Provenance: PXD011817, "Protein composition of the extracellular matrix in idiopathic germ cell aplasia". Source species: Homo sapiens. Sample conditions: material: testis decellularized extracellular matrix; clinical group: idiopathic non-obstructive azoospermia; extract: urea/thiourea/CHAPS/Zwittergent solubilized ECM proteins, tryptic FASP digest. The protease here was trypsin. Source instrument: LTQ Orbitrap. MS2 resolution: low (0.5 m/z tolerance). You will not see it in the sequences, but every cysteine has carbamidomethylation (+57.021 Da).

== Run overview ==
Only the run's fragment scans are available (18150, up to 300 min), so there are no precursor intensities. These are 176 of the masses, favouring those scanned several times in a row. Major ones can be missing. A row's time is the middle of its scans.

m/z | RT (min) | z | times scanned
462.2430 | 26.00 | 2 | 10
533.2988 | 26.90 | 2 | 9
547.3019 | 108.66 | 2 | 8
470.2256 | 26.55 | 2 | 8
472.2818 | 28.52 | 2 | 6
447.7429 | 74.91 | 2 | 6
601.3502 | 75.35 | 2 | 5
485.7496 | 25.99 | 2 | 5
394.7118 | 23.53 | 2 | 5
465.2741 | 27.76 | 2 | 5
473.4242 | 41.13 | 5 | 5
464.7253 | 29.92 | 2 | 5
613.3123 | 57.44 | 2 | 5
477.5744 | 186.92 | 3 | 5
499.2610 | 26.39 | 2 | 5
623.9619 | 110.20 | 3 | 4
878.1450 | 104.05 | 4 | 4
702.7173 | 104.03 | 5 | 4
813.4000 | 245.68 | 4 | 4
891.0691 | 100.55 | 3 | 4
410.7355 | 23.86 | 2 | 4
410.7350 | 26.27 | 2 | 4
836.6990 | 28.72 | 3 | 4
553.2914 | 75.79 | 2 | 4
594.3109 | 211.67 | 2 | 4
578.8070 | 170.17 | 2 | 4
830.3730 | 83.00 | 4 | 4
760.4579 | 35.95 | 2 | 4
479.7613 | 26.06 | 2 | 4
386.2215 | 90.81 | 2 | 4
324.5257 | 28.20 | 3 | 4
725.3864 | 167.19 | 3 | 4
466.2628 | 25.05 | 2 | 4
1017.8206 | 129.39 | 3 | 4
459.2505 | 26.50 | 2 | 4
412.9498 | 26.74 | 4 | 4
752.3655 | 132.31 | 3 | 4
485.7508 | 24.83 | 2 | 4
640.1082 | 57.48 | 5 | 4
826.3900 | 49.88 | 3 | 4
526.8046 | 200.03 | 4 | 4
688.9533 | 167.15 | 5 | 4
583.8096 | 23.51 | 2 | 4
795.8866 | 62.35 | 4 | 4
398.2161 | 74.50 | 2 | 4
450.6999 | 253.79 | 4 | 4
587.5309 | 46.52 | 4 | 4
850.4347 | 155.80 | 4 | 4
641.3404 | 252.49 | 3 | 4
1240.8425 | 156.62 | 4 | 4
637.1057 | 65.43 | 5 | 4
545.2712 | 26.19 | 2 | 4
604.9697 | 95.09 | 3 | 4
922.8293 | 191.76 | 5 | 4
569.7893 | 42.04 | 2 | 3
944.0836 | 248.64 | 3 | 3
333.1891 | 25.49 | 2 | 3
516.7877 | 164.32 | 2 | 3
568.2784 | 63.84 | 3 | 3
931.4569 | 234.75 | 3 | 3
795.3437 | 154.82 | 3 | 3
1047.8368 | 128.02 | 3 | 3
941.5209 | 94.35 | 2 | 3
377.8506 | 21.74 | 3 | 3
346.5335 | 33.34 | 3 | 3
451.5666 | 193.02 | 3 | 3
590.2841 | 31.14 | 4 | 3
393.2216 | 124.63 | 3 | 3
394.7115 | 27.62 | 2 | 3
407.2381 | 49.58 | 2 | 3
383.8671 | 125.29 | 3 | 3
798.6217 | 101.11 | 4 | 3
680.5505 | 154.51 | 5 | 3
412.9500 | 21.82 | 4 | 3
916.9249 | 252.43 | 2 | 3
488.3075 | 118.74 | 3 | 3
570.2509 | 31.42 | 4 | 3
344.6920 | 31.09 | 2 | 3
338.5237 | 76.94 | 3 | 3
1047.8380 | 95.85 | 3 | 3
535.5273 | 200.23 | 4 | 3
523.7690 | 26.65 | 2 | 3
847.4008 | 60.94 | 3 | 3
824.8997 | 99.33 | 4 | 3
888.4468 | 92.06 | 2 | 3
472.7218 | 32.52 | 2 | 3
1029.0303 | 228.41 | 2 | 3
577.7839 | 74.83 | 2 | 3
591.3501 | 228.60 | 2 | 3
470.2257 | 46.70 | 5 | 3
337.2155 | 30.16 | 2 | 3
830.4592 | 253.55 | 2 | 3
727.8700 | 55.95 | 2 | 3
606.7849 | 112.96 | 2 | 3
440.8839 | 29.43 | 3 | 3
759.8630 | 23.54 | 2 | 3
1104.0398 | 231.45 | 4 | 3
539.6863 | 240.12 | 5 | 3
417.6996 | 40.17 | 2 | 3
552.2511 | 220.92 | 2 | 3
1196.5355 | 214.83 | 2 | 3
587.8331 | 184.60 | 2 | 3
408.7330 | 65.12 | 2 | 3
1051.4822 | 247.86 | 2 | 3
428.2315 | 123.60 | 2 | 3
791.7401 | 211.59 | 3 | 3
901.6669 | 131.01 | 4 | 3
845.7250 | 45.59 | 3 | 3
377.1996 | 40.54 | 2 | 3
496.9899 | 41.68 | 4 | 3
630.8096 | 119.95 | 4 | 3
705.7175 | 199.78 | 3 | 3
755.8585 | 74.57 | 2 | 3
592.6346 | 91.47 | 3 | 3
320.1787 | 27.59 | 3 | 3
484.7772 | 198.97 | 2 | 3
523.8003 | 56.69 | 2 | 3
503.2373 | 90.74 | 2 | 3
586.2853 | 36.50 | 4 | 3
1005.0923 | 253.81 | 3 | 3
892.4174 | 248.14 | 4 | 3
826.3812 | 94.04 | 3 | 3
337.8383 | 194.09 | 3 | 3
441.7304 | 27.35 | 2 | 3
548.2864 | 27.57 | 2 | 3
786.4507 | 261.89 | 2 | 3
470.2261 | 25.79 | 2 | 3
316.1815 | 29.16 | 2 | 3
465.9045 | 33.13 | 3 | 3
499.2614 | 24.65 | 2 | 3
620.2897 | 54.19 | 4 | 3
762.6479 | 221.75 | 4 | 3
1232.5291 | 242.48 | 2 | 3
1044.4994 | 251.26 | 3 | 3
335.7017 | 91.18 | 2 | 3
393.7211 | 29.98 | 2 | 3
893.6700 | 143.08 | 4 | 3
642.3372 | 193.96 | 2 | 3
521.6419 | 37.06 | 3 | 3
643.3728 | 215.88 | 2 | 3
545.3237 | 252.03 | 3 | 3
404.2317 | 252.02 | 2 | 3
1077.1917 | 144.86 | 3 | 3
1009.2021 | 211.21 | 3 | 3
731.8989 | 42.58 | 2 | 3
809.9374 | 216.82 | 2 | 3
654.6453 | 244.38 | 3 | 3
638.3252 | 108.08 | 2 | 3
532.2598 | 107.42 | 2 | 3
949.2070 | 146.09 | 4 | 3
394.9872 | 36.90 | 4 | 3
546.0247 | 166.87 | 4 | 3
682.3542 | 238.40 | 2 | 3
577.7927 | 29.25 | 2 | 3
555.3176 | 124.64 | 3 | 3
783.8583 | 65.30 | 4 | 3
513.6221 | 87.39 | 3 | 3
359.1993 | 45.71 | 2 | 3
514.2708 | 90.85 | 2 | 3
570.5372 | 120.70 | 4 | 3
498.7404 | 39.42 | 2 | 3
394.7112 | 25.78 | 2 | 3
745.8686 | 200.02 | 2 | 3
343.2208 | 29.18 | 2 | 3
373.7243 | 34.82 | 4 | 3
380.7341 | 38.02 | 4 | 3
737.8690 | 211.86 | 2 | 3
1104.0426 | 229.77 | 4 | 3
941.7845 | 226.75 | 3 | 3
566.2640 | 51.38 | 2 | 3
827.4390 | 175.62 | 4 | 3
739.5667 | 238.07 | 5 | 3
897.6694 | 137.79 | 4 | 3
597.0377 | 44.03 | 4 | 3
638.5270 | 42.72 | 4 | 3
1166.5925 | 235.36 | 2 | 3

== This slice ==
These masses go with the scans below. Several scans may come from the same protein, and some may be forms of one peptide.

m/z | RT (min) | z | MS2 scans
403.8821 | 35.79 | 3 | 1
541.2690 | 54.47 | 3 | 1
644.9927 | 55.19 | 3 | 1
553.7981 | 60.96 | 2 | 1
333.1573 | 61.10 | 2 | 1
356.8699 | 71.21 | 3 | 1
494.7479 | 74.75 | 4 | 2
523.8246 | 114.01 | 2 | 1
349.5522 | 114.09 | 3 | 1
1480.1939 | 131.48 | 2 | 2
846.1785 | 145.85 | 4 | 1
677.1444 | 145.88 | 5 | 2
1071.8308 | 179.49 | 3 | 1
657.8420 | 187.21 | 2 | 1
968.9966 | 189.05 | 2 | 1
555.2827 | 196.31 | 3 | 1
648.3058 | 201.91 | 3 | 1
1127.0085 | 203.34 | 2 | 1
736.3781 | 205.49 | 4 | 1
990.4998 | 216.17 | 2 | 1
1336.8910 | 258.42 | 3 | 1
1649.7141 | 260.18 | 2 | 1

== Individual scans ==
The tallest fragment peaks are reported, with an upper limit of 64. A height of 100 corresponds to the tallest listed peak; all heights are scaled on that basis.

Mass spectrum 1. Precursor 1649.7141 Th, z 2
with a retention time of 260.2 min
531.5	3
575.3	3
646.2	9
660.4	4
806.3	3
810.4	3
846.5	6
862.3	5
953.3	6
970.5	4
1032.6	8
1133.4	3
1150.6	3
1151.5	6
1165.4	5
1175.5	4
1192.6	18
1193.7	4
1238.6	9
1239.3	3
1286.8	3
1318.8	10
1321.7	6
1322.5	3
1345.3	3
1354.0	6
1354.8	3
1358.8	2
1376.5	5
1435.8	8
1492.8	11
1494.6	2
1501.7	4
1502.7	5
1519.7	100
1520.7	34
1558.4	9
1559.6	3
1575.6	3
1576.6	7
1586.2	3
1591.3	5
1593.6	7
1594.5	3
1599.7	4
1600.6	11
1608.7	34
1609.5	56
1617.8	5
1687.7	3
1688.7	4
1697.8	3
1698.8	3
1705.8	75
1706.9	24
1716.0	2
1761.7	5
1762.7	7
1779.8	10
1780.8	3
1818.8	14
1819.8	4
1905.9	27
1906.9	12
Peak labels: 531.5 = y4; 660.4 = y5 +E; 846.5 = y6 +W; 1032.6 = y7 +W; 1192.6 = y8 +C; 1321.7 = y9 +E; 1519.7 = y11 +PT; 1705.8 = y13 +GE; 1818.8 = y14 +L; 1905.9 = y15 +S; 1238.6 = y20^2; 1318.8 = y21^2 +C; 1354.0 = y22^2 +A; 1435.8 = y23^2 +Y; 1492.8 = y24^2 +N; 970.5 = b7; 1593.6 = b13; 1779.8 = b15 +GE; 1175.5 = y8-NH3; 1501.7 = y11-H2O; 1502.7 = y11-NH3; 1687.7 = y13-H2O; 1688.7 = y13-NH3; 575.3 = b4-NH3; 646.2 = b5-NH3; 806.3 = b6-NH3; 953.3 = b7-NH3; 1150.6 = b9-H2O; 1151.5 = b9-NH3; 1376.5 = b11-NH3; 1761.7 = b15-H2O; 1762.7 = b15-NH3; 1193.7 = y8 13C; 1322.5 = y9 13C; 1520.7 = y11 13C; 1594.5 = b13 13C; 1706.9 = y13 13C; 1780.8 = b15 13C; 1819.8 = y14 13C; 1906.9 = y15 13C
Assignment: QWNYACM[+15.9949]PTPQSLGEPTECWWEEINR - 99%
Source protein: Dermatopontin (DPT, Q07507)

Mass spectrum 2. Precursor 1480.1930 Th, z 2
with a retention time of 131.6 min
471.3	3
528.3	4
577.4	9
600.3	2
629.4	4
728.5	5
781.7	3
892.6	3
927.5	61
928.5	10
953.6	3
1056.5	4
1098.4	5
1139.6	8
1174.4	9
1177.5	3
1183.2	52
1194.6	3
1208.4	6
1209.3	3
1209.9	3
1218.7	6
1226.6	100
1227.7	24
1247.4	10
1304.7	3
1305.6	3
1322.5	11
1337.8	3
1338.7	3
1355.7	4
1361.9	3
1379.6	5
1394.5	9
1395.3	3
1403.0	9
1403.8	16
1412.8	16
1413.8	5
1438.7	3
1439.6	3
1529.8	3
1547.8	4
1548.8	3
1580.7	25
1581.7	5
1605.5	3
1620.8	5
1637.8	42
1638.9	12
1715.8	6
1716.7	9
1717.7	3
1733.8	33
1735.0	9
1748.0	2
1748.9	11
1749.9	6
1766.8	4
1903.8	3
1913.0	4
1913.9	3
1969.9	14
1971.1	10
Peak labels: 471.3 = y5; 528.3 = y6 +G; 629.4 = y7 +T; 927.5 = y10 +P[+15.9949]GQ; 1056.5 = y11 +E; 1226.6 = y13 +P[+15.9949]G; 1355.7 = y14 +E; 1412.8 = y15 +G; 1580.7 = y17 +PA; 1637.8 = y18 +G; 1913.0 = y20 +FQ; 1969.9 = y21 +G; 1183.2 = y25^2; 1218.7 = y26^2 +A; 1247.4 = y27^2 +G; 1403.0 = y31^2; 1194.6 = b14; 1322.5 = b15 +Q; 1379.6 = b16 +G; 1547.8 = b18 +PA; 1733.8 = b20 +GE; 1903.8 = b22 +P[+15.9949]G; 1338.7 = y14-NH3; 1620.8 = y18-NH3; 1748.0 = y19-H2O; 1748.9 = y19-NH3; 577.4 = b8-H2O; 1177.5 = b14-NH3; 1304.7 = b15-H2O; 1529.8 = b18-H2O; 1715.8 = b20-H2O; 1716.7 = b20-NH3; 928.5 = y10 13C; 1227.7 = y13 13C; 1413.8 = y15 13C; 1548.8 = b18 13C; 1581.7 = y17 13C; 1638.9 = y18 13C; 1717.7 = b20-NH3 13C; 1735.0 = b20 13C; 1749.9 = y19-NH3 13C; 1913.9 = y20 13C; 1971.1 = y21 13C
Assignment: GPP[+15.9949]GAAGAP[+15.9949]GPQGFQGPAGEP[+15.9949]GEP[+15.9949]GQTGPAGAR - 70%
Source protein: Collagen alpha-2(I) chain (COL1A2, P08123), if the peptide is right

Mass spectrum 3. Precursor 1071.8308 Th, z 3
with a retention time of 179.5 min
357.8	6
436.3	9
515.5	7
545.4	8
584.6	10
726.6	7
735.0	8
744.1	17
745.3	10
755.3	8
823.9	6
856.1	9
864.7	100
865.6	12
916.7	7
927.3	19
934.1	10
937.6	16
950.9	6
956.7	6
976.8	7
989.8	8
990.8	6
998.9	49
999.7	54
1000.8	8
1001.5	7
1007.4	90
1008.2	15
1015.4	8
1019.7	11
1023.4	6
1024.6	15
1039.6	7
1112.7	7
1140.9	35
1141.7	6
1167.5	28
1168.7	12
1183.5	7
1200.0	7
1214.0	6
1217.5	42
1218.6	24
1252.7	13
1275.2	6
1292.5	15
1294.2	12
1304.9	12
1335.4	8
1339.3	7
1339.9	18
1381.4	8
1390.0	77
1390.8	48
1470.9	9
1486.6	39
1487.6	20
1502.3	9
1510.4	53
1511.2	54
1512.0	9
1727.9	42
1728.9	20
Peak labels: no ion series assigned
Assignment: unidentified

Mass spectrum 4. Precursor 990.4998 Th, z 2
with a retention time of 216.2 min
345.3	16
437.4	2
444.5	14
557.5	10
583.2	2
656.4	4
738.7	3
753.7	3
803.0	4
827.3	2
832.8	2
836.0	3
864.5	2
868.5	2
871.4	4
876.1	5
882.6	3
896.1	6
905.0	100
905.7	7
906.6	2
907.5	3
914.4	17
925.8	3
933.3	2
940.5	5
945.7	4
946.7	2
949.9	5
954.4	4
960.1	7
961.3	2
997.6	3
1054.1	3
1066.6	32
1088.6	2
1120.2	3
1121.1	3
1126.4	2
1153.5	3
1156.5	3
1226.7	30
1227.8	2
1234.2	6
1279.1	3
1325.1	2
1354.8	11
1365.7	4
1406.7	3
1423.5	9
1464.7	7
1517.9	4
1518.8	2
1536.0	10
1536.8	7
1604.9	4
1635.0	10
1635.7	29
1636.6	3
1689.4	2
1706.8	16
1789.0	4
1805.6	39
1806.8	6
Peak labels: 345.3 = y3 +AVR; 444.5 = y4 +V; 557.5 = y5 +I; 656.4 = y6 +V; 1066.6 = y10; 1226.7 = y11 +C; 1354.8 = y12 +Q; 1517.9 = y13 +Y; 1604.9 = y14 +S; 803.0 = y14^2; 905.0 = y16^2 +GF; 914.4 = b7; 1423.5 = b12; 1635.7 = b14 +IV; 1706.8 = b15 +A; 1805.6 = b16 +V; 1406.7 = b12-NH3; 1789.0 = b16-NH3; 1227.8 = y11 13C; 1636.6 = b14 13C; 1806.8 = b16 13C
Assignment: [+43.0058]-QGFSYQCPQGQVIVAVR - 90%
Source protein: Dermatopontin (DPT, Q07507)

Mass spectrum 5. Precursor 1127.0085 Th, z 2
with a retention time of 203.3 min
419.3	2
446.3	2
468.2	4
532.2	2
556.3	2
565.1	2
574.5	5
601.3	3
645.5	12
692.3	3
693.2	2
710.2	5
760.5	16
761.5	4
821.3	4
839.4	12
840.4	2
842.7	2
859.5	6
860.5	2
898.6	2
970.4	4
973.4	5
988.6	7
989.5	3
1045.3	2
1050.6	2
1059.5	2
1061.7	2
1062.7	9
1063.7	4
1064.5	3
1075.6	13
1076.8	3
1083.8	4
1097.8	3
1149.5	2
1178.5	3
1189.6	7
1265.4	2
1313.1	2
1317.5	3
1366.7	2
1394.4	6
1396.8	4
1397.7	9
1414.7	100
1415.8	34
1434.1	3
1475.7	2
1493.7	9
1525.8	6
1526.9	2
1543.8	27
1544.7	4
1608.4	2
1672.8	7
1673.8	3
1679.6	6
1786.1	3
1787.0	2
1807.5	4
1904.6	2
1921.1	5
Peak labels: 446.3 = y4; 574.5 = y5 +Q; 645.5 = y6 +A; 760.5 = y7 +D; 859.5 = y8 +V; 988.6 = y9 +E; 1075.6 = y10 +S; 1189.6 = y11 +N; 1317.5 = y12 +Q; 1414.7 = y13 +P; 1543.8 = y14 +E; 1672.8 = y15 +E; 1786.1 = y16 +L; 468.2 = b3 +CFC; 710.2 = b5 +LE; 839.4 = b6 +E; 1178.5 = b9 +PQN; 1265.4 = b10 +S; 1493.7 = b12 +EV; 1679.6 = b14 +DA; 1921.1 = b16 +QL; 556.3 = y5-H2O; 1396.8 = y13-H2O; 1397.7 = y13-NH3; 1525.8 = y14-H2O; 692.3 = b5-H2O; 821.3 = b6-H2O; 1475.7 = b12-H2O; 1366.7 = a11; 761.5 = y7 13C; 840.4 = b6 13C; 860.5 = y8 13C; 989.5 = y9 13C; 1076.8 = y10 13C; 1415.8 = y13 13C; 1544.7 = y14 13C; 1673.8 = y15 13C; 1787.0 = y16 13C
Assignment: CFCLEEPQNSEVDAQLTGR - 99%
Source protein: Collagen alpha-1(XVI) chain (COL16A1, Q07092)

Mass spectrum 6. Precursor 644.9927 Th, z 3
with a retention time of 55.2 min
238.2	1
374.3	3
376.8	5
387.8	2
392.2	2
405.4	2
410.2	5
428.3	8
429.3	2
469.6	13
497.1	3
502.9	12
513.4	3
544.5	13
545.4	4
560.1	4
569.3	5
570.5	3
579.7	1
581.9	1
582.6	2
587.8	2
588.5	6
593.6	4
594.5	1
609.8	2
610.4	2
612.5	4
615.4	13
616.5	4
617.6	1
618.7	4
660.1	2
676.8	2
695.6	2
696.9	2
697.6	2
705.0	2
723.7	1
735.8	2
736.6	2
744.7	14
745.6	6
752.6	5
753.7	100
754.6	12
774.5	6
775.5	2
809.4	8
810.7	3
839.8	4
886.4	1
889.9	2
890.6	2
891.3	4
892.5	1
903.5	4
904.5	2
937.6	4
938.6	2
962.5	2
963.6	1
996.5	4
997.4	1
Peak labels: 374.3 = y4; 544.5 = y6 +GL; 615.4 = y7 +A; 752.6 = y8 +H; 376.8 = y8^2; 809.4 = y9 +G; 937.6 = y10 +K; 469.6 = y10^2; 612.5 = y13^2 +NGD; 753.7 = y16^2 +PGK; 502.9 = y16^3; 428.3 = b5; 996.5 = b11; 695.6 = b15^2; 744.7 = y16-H2O^2; 410.2 = b5-H2O; 429.3 = b5 13C; 545.4 = y6 13C; 616.5 = y7 13C; 997.4 = b11 13C
Assignment: GPTGDPGKNGDKGHAGLAGAR - 99%
Source protein: Collagen alpha-2(I) chain (COL1A2, P08123)

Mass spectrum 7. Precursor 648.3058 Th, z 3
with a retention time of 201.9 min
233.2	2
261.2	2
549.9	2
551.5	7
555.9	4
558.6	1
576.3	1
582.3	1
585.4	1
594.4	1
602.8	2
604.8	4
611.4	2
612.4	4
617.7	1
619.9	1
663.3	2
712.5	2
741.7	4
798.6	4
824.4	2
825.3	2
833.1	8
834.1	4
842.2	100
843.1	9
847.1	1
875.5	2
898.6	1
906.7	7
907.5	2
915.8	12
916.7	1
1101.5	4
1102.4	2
Peak labels: 875.5 = y6; 1101.5 = y8 +PE; 551.5 = y8^2; 741.7 = y11^2 +WGH; 798.6 = y12^2 +N; 842.2 = y13^2 +S; 915.8 = y14^2 +F; 261.2 = b2 +IF; 833.1 = y13-H2O^2; 1102.4 = y8 13C
Assignment: IFSNWGHPEYTCLYR - 99%
Source protein: SUN domain-containing protein 1 (SUN1, O94901)

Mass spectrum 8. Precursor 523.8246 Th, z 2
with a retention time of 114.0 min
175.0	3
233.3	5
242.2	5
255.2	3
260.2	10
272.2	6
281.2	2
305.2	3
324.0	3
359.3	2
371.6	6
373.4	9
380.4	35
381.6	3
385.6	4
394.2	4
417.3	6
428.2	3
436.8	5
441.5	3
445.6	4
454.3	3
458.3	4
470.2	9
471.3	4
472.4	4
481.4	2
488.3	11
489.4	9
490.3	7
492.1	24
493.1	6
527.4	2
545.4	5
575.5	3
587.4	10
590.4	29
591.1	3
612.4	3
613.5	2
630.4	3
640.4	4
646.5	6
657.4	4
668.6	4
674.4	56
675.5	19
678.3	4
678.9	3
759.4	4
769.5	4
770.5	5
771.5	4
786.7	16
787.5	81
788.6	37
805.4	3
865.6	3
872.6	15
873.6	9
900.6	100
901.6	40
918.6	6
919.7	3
Peak labels: 260.2 = y2 +IK; 373.4 = y3 +I; 630.4 = y5 +QE; 786.7 = y6 +R; 417.3 = b3 +FIR; 545.4 = b4 +Q; 674.4 = b5 +E; 787.5 = b6 +I; 900.6 = b7 +I; 242.2 = y2-H2O; 612.4 = y5-H2O; 527.4 = b4-H2O; 657.4 = b5-NH3; 770.5 = b6-NH3; 233.3 = a2; 872.6 = a7; 675.5 = b5 13C; 788.6 = b6 13C; 901.6 = b7 13C
Assignment: FIRQEIIK - 99%
Source protein: Collagen alpha-1(XVI) chain (COL16A1, Q07092)

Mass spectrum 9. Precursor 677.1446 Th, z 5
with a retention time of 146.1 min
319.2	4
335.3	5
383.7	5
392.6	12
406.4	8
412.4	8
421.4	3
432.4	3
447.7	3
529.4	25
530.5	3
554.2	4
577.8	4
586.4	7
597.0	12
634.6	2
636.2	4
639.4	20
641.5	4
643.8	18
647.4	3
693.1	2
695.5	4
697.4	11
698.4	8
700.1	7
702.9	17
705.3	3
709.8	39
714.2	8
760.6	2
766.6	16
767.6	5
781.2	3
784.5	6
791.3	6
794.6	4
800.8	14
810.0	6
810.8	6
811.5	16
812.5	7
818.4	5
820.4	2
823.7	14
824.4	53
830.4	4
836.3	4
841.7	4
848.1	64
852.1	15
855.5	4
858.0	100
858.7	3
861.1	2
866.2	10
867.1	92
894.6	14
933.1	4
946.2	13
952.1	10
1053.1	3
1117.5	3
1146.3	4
Peak labels: 319.2 = y3 +GSR; 432.4 = y4 +I; 529.4 = y5 +P; 586.4 = y6 +G; 784.5 = y8 +PT; 841.7 = y9 +G; 714.2 = y16^2; 858.0 = y28^3; 641.5 = b6; 811.5 = b8 +GL; 406.4 = b8^2; 823.7 = b17^2; 709.8 = b22^3; 800.8 = b25^3 +ESG; 824.4 = b26^3 +A; 848.1 = b27^3 +A; 867.1 = b28^3 +G; 952.1 = b31^3 +PTG; 766.6 = y8-H2O; 894.6 = y10-H2O; 530.5 = y5 13C; 812.5 = b8 13C
Assignment: GLHGEFGLP[+15.9949]GPAGPRGERGPP[+15.9949]GESGAAGPTGPIGSR - 50%
Source protein: Collagen alpha-2(I) chain (COL1A2, P08123), if the peptide is right

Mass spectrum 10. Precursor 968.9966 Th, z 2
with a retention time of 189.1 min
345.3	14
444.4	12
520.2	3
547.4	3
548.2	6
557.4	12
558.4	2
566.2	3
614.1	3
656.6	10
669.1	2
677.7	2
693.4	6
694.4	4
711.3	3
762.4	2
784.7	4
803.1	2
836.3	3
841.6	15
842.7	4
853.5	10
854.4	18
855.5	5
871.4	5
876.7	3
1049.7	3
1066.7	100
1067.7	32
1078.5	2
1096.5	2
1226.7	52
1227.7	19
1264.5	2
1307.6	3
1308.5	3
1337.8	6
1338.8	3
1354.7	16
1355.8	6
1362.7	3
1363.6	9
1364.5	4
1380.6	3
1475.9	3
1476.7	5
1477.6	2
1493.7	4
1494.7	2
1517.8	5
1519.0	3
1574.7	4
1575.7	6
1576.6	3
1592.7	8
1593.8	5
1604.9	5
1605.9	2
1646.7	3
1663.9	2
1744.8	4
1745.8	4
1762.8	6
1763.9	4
Compared with scan 4, this peptide measures about 43.01 Da lighter. Recurring here: that scan's y5, y6, y10, y11, y12, y13, y14 and y14^2. Moved by the same mass: that scan's b7 to 871.4, b12 to 1380.6, b14 to 1592.7, b15 to 1663.9, b16 to 1762.8.
Peak labels: 345.3 = y3 +AVR; 444.4 = y4 +V; 557.4 = y5 +I; 656.6 = y6 +V; 784.7 = y7 +Q; 841.6 = y8 +G; 1066.7 = y10 +PQ; 1226.7 = y11 +C; 614.1 = y11^2; 1354.7 = y12 +Q; 1517.8 = y13 +Y; 1604.9 = y14 +S; 803.1 = y14^2; 876.7 = y15^2 +F; 711.3 = b6; 871.4 = b7 +C; 1096.5 = b9 +PQ; 1380.6 = b12 +GQV; 1493.7 = b13 +I; 1592.7 = b14 +V; 1663.9 = b15 +A; 1762.8 = b16 +V; 1049.7 = y10-NH3; 1337.8 = y12-NH3; 566.2 = b5-NH3; 693.4 = b6-H2O; 853.5 = b7-H2O; 854.4 = b7-NH3; 1078.5 = b9-H2O; 1264.5 = b11-NH3; 1362.7 = b12-H2O; 1363.6 = b12-NH3; 1475.9 = b13-H2O; 1476.7 = b13-NH3; 1574.7 = b14-H2O; 1575.7 = b14-NH3; 1646.7 = b15-NH3; 1744.8 = b16-H2O; 1745.8 = b16-NH3; 558.4 = y5 13C; 842.7 = y8 13C; 855.5 = b7-NH3 13C; 1067.7 = y10 13C; 1227.7 = y11 13C; 1338.8 = y12-NH3 13C; 1355.8 = y12 13C; 1364.5 = b12-NH3 13C; 1477.6 = b13-NH3 13C; 1494.7 = b13 13C; 1519.0 = y13 13C; 1576.6 = b14-NH3 13C; 1593.8 = b14 13C; 1605.9 = y14 13C; 1763.9 = b16 13C
Assignment: QGFSYQCPQGQVIVAVR - 99%
Source protein: Dermatopontin (DPT, Q07507)

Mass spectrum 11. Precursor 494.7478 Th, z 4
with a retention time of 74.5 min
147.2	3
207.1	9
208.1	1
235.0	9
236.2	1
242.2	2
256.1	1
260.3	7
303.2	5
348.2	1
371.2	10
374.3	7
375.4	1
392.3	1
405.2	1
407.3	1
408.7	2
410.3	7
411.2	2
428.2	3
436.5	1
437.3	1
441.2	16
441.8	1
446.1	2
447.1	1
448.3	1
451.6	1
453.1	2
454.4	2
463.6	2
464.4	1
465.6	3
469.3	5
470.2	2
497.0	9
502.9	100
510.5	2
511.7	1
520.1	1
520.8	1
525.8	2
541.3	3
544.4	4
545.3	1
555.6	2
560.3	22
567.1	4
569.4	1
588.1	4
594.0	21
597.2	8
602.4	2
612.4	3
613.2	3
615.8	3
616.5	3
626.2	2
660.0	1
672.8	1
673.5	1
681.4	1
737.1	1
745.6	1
Peak labels: 303.2 = y3 +GAR; 374.3 = y4 +A; 544.4 = y6 +GL; 612.4 = y13^2; 428.2 = b5; 410.3 = b5-H2O; 375.4 = y4 13C; 411.2 = b5-H2O 13C; 545.3 = y6 13C
Assignment: GPTGDPGK[+43.0058]NGDKGHAGLAGAR - 45%; alternatively [+43.0058]-GPTGDPGKNGDKGHAGLAGAR - 10%
Too few site-determining ions to place the modification firmly.
Source protein: Collagen alpha-2(I) chain (COL1A2, P08123), if the peptide is right

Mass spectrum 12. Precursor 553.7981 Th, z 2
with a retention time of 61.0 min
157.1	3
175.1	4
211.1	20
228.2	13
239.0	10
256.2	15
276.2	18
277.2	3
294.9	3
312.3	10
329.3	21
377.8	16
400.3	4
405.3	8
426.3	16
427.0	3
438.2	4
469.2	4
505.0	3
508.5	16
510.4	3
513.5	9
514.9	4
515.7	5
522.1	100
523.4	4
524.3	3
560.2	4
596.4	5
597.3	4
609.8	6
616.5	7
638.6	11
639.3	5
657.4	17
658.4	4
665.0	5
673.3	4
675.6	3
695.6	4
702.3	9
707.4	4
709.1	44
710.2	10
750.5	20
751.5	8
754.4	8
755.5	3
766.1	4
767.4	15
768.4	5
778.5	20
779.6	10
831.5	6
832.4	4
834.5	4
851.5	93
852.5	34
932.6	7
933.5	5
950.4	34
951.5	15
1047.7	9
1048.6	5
Peak labels: 175.1 = y1 +R; 400.3 = y4 +APG; 657.4 = y6 +PC; 754.4 = y7 +P; 377.8 = y7^2; 851.5 = y8 +P; 426.3 = y8^2; 950.4 = y9 +V; 256.2 = b2 +RV; 707.4 = b6; 778.5 = b7 +A; 932.6 = b9 +PG; 157.1 = y1-H2O; 312.3 = y3-NH3; 639.3 = y6-H2O; 834.5 = y8-NH3; 228.2 = a2; 750.5 = a7; 329.3 = y3 or y6^2; 658.4 = y6 13C; 755.5 = y7 13C; 779.6 = b7 13C; 852.5 = y8 13C; 951.5 = y9 13C
Assignment: RVPPPCAPGR - 99%
Source protein: Latent-transforming growth factor beta-binding protein 4 (LTBP4, Q8N2S1)

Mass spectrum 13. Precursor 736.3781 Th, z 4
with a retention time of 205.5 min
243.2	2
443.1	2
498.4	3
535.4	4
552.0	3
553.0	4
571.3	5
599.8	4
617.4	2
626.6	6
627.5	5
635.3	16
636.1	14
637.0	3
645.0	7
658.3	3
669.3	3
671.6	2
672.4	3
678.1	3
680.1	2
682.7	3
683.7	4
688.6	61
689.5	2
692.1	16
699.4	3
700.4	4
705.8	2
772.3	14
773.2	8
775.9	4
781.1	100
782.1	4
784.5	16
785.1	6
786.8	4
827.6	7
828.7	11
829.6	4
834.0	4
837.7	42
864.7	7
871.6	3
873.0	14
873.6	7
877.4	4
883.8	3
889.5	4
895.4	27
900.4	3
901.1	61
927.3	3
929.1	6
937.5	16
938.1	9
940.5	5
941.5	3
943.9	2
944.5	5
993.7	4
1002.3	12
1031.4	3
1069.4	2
Peak labels: 1031.4 = y10; 688.6 = y13^2 +SQE; 781.1 = y15^2 +NA; 837.7 = y16^2 +L; 873.0 = y17^2 +A; 937.5 = y18^2 +E; 1002.3 = y19^2 +E; 901.1 = y25^3; 243.2 = b2 +LE; 443.1 = b4 +AE; 571.3 = b5 +K; 940.5 = b8 +QQL; 1069.4 = b9 +E; 635.3 = b11^2 +EA; 692.1 = b12^2 +L; 784.5 = b14^2 +NA; 772.3 = y15-NH3^2 or y15-H2O^2; 941.5 = b8 13C
Assignment: LEAEKQQLEEALNASQEEEGSLAAAKR - 99%
Source protein: Cingulin (CGN, Q9P2M7)

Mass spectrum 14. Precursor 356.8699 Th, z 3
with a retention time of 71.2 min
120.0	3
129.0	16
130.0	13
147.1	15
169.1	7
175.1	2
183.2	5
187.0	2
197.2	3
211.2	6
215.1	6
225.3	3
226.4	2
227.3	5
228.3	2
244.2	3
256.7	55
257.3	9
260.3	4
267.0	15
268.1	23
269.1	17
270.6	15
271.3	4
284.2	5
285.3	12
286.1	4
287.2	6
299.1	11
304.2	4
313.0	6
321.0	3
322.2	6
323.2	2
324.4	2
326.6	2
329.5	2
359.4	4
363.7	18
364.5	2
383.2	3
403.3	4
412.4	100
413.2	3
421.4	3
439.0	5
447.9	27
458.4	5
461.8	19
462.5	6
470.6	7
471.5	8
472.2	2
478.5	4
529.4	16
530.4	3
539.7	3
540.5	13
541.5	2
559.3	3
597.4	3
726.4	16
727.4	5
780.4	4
Peak labels: 147.1 = y1 +K; 529.4 = y5; 383.2 = y7^2 +VH; 304.2 = b2 +FR; 403.3 = b3 +V; 540.5 = b4 +H; 270.6 = b4^2; 597.4 = b5 +G; 299.1 = b5^2; 726.4 = b6 +E; 363.7 = b6^2; 412.4 = b7^2 +P; 129.0 = y1-H2O; 530.4 = y5 13C; 541.5 = b4 13C; 727.4 = b6 13C
Assignment: FRVHGEPVK - 99%
Source protein: SUN domain-containing protein 1 (SUN1, O94901)

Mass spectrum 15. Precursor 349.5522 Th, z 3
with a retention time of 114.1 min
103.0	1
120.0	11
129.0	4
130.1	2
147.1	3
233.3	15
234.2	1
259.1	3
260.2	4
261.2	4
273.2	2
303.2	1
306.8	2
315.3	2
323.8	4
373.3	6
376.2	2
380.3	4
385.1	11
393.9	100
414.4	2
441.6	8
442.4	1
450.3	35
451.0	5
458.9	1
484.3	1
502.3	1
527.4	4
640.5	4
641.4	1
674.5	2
Peak labels: 147.1 = y1 +K; 260.2 = y2 +I; 373.3 = y3 +I; 502.3 = y4 +E; 393.9 = y6^2 +RQ; 450.3 = y7^2 +I; 261.2 = b2 +FI; 451.0 = b7^2; 129.0 = y1-H2O; 527.4 = b4-H2O; 233.3 = a2; 120.0 = imm(F)
Assignment: FIRQEIIK - 99%
Source protein: Collagen alpha-1(XVI) chain (COL16A1, Q07092)

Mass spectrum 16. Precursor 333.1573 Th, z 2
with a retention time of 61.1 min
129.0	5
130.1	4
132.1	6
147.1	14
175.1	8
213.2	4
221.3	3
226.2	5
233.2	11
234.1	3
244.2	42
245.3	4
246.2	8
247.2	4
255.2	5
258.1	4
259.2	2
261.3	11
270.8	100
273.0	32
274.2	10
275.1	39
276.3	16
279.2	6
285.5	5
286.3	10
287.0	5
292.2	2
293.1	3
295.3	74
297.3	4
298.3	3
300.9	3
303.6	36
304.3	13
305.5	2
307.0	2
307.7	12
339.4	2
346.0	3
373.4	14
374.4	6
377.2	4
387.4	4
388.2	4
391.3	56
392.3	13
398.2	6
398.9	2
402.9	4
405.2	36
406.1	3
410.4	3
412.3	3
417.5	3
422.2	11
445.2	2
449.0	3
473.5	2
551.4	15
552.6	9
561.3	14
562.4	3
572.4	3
Peak labels: no ion series assigned
Assignment: no reliable match

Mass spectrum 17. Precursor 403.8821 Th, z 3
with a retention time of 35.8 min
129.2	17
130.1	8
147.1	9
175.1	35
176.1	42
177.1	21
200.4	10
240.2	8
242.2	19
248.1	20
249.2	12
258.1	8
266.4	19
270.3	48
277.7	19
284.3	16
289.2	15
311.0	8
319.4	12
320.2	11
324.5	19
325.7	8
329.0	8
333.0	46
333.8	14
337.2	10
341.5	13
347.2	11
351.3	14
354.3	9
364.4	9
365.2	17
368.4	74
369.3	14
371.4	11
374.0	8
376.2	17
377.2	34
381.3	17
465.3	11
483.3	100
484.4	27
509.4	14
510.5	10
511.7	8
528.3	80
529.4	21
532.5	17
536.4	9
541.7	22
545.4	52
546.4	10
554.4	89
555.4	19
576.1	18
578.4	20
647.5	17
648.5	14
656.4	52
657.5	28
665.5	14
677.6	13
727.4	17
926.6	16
Peak labels: 147.1 = y1 +K; 284.3 = y2 +H; 483.3 = y4 +AQ; 554.4 = y5 +A; 277.7 = y5^2; 270.3 = b2 +RL; 200.4 = b3^2 +E; 528.3 = b4 +E; 656.4 = b5 +Q; 329.0 = b5^2; 727.4 = b6 +A; 364.4 = b6^2; 926.6 = b8 +AQ; 532.5 = b9^2 +H; 371.4 = a3; 129.2 = a1 or y1-H2O; 242.2 = y4^2 or a2; 484.4 = y4 13C; 529.4 = b4 13C; 555.4 = y5 13C; 657.5 = b5 13C
Assignment: RLEEQAAQHK - 80%
Source protein: Plectin (PLEC, Q15149), if the peptide is right

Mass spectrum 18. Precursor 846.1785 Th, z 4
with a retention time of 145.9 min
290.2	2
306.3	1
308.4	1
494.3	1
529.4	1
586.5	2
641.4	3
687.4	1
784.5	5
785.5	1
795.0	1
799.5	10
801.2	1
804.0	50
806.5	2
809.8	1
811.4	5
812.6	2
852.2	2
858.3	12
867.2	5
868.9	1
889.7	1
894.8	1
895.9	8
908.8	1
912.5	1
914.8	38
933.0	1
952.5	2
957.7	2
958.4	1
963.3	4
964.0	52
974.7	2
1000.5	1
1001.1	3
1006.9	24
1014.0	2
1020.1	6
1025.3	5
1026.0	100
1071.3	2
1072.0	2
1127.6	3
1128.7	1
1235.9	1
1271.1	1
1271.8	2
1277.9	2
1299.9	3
Peak labels: 784.5 = y8; 1127.6 = y13; 895.9 = y29^3; 914.8 = y30^3 +G; 964.0 = y31^3 +F; 1006.9 = y32^3 +E; 641.4 = b6; 811.4 = b8 +GL; 1299.9 = b28^2; 290.2 = b3-H2O; 1026.0 = y33^3 or b21-H2O^2; 785.5 = y8 13C; 1128.7 = y13 13C
Assignment: GLHGEFGLP[+15.9949]GPAGPRGERGPP[+15.9949]GESGAAGPTGPIGSR - 60%
Source protein: Collagen alpha-2(I) chain (COL1A2, P08123), if the peptide is right

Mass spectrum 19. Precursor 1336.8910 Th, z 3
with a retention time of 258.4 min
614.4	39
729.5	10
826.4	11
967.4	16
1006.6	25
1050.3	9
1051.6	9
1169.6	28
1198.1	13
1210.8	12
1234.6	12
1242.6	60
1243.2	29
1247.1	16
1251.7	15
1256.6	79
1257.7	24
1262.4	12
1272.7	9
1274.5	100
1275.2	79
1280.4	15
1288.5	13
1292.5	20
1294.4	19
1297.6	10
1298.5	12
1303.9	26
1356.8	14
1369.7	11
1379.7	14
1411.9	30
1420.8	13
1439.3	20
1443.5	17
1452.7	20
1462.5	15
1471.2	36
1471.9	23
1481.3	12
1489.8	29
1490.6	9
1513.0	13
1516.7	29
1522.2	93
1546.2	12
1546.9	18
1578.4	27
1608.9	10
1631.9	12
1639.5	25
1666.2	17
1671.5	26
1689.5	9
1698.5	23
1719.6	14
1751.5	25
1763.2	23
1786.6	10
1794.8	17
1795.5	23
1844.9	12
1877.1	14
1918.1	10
Peak labels: 614.4 = y4; 729.5 = y5 +D; 1006.6 = y7 +NY; 1169.6 = y8 +Y; 1256.6 = y9 +S; 1369.7 = y10 +I; 1516.7 = y11 +M[+15.9949]; 1274.5 = y20^2; 1471.2 = y23^2 +TEY; 1578.4 = y25^2 +LT; 1671.5 = y26^2 +W; 1751.5 = y27^2 +C; 1794.8 = y28^2 +S; 967.4 = b7; 1298.5 = b10 +TTE; 1051.6 = b17^2; 1247.1 = b20^2 +EM[+15.9949]D; 1698.5 = b27^2; 1918.1 = b30^2 +YYI; 1411.9 = b23-H2O^2 or y22-H2O^2; 1420.8 = y22^2 or b23^2; 1631.9 = y12 or b26-H2O^2; 1257.7 = y9 13C
Assignment: CPYSCWLTTEYPGHYGEEM[+15.9949]DM[+15.9949]ISYNYDYYIR - 95%
Source protein: Dermatopontin (DPT, Q07507)

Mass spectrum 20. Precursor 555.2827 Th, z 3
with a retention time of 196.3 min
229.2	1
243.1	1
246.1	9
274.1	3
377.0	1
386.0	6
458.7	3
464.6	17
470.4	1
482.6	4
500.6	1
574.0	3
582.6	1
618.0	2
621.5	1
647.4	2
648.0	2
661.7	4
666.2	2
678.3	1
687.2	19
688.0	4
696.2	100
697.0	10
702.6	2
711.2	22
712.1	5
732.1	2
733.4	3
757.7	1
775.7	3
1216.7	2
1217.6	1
Peak labels: 386.0 = y5^2; 574.0 = y8^2 +FND; 696.2 = y10^2 +PF; 464.6 = y10^3; 274.1 = b2 +CL; 246.1 = a2; 687.2 = y10-H2O^2 or y10-NH3^2
Assignment: CLPFFNDRPWRR - 90%
Source protein: Laminin subunit gamma-1 (LAMC1, P11047)

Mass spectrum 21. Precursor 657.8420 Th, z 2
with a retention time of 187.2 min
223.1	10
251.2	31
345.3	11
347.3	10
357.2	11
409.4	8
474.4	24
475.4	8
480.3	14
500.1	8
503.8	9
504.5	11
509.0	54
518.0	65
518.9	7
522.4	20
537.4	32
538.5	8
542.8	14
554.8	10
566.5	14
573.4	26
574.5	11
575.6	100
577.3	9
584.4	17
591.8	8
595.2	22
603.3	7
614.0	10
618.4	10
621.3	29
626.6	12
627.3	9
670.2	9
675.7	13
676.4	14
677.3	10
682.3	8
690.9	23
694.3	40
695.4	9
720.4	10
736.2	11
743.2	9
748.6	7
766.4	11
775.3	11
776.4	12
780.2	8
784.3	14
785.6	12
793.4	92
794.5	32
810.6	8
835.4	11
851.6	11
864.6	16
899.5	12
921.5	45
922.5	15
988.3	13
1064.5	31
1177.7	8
Peak labels: 522.4 = y4; 621.3 = y5 +V; 720.4 = y6 +V; 835.4 = y7 +D; 1064.5 = y9 +ND; 1177.7 = y10 +L; 251.2 = b2 +HL; 480.3 = b4 +ND; 595.2 = b5 +D; 694.3 = b6 +V; 793.4 = b7 +V; 921.5 = b8 +K; 518.0 = b9^2 +I; 575.6 = b10^2 +D; 603.3 = y5-H2O; 409.4 = y7-H2O^2; 775.3 = b7-H2O; 776.4 = b7-NH3; 223.1 = a2; 695.4 = b6 13C; 794.5 = b7 13C; 922.5 = b8 13C
Assignment: HLNDDVVKIDF - 99%
Source protein: Caveolin-1 (CAV1, Q03135)

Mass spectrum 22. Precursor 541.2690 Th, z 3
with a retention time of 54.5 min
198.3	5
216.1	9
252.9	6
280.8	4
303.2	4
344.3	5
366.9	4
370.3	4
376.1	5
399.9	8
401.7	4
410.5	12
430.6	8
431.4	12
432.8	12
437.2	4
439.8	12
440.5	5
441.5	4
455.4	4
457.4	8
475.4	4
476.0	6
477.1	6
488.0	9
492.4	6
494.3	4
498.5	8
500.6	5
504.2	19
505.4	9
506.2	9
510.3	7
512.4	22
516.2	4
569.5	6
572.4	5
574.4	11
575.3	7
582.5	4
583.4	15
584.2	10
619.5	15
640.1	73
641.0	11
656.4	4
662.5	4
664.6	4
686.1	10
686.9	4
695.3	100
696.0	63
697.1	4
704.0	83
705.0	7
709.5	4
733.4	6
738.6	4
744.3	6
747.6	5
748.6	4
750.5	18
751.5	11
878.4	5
Peak labels: 303.2 = y2 +RK; 504.2 = y4 +SN; 619.5 = y5 +D; 750.5 = y6 +M; 878.4 = y7 +Q; 439.8 = y7^2; 475.4 = y8^2 +A; 583.4 = y10^2 +ES; 640.1 = y11^2 +L; 704.0 = y12^2 +Q; 512.4 = y13^3 +K; 216.1 = b2 +SK; 344.3 = b3 +Q; 457.4 = b4 +L; 744.3 = b7 +ESA; 738.6 = b13^2; 574.4 = y10-H2O^2; 656.4 = b6-NH3; 751.5 = y6 13C
Assignment: SKQLESAQMDSNRK - 90%
Source protein: Kinesin heavy chain isoform 5C (KIF5C, O60282)

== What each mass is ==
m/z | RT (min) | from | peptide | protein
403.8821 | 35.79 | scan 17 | RLEEQAAQHK (uncertain) | PLEC, if the peptide is right
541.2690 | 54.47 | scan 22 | SKQLESAQMDSNRK | KIF5C
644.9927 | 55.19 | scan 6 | GPTGDPGKNGDKGHAGLAGAR | COL1A2
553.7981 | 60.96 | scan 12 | RVPPPCAPGR | LTBP4
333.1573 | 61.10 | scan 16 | not assigned | -
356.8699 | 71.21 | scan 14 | FRVHGEPVK | SUN1
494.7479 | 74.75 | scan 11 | GPTGDPGK[+43.0058]NGDKGHAGLAGAR (only a guess) | COL1A2, if the peptide is right
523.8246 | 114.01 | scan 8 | FIRQEIIK | COL16A1
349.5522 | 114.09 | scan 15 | FIRQEIIK | COL16A1
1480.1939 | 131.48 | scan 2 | GPP[+15.9949]GAAGAP[+15.9949]GPQGFQGPAGEP[+15.9949]GEP[+15.9949]GQTGPAGAR (uncertain) | COL1A2, if the peptide is right
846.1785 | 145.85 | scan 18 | GLHGEFGLP[+15.9949]GPAGPRGERGPP[+15.9949]GESGAAGPTGPIGSR (uncertain) | COL1A2, if the peptide is right
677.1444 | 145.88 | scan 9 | GLHGEFGLP[+15.9949]GPAGPRGERGPP[+15.9949]GESGAAGPTGPIGSR (only a guess) | COL1A2, if the peptide is right
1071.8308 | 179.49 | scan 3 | not assigned | -
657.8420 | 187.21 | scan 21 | HLNDDVVKIDF | CAV1
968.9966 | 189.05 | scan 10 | QGFSYQCPQGQVIVAVR | DPT
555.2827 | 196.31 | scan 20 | CLPFFNDRPWRR | LAMC1
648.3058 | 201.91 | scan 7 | IFSNWGHPEYTCLYR | SUN1
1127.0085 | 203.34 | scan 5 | CFCLEEPQNSEVDAQLTGR | COL16A1
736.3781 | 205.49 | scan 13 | LEAEKQQLEEALNASQEEEGSLAAAKR | CGN
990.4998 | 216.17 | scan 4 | [+43.0058]-QGFSYQCPQGQVIVAVR | DPT
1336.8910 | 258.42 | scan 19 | CPYSCWLTTEYPGHYGEEM[+15.9949]DM[+15.9949]ISYNYDYYIR | DPT
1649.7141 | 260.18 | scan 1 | QWNYACM[+15.9949]PTPQSLGEPTECWWEEINR | DPT

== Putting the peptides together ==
- Scans 1, 4, 10 and 19: 3 peptides of Dermatopontin (DPT, Q07507). These scans cover residues 44-60, 72-97 and 139-169 of its 201 residues.
- Scans 5, 8 and 15: 2 peptides of Collagen alpha-1(XVI) chain (COL16A1, Q07092). These scans cover residues 278-296 and 1442-1449 of its 1604 residues.
- Scans 7 and 14: 2 peptides of SUN domain-containing protein 1 (SUN1, O94901). These scans cover residues 762-785 of its 785 residues.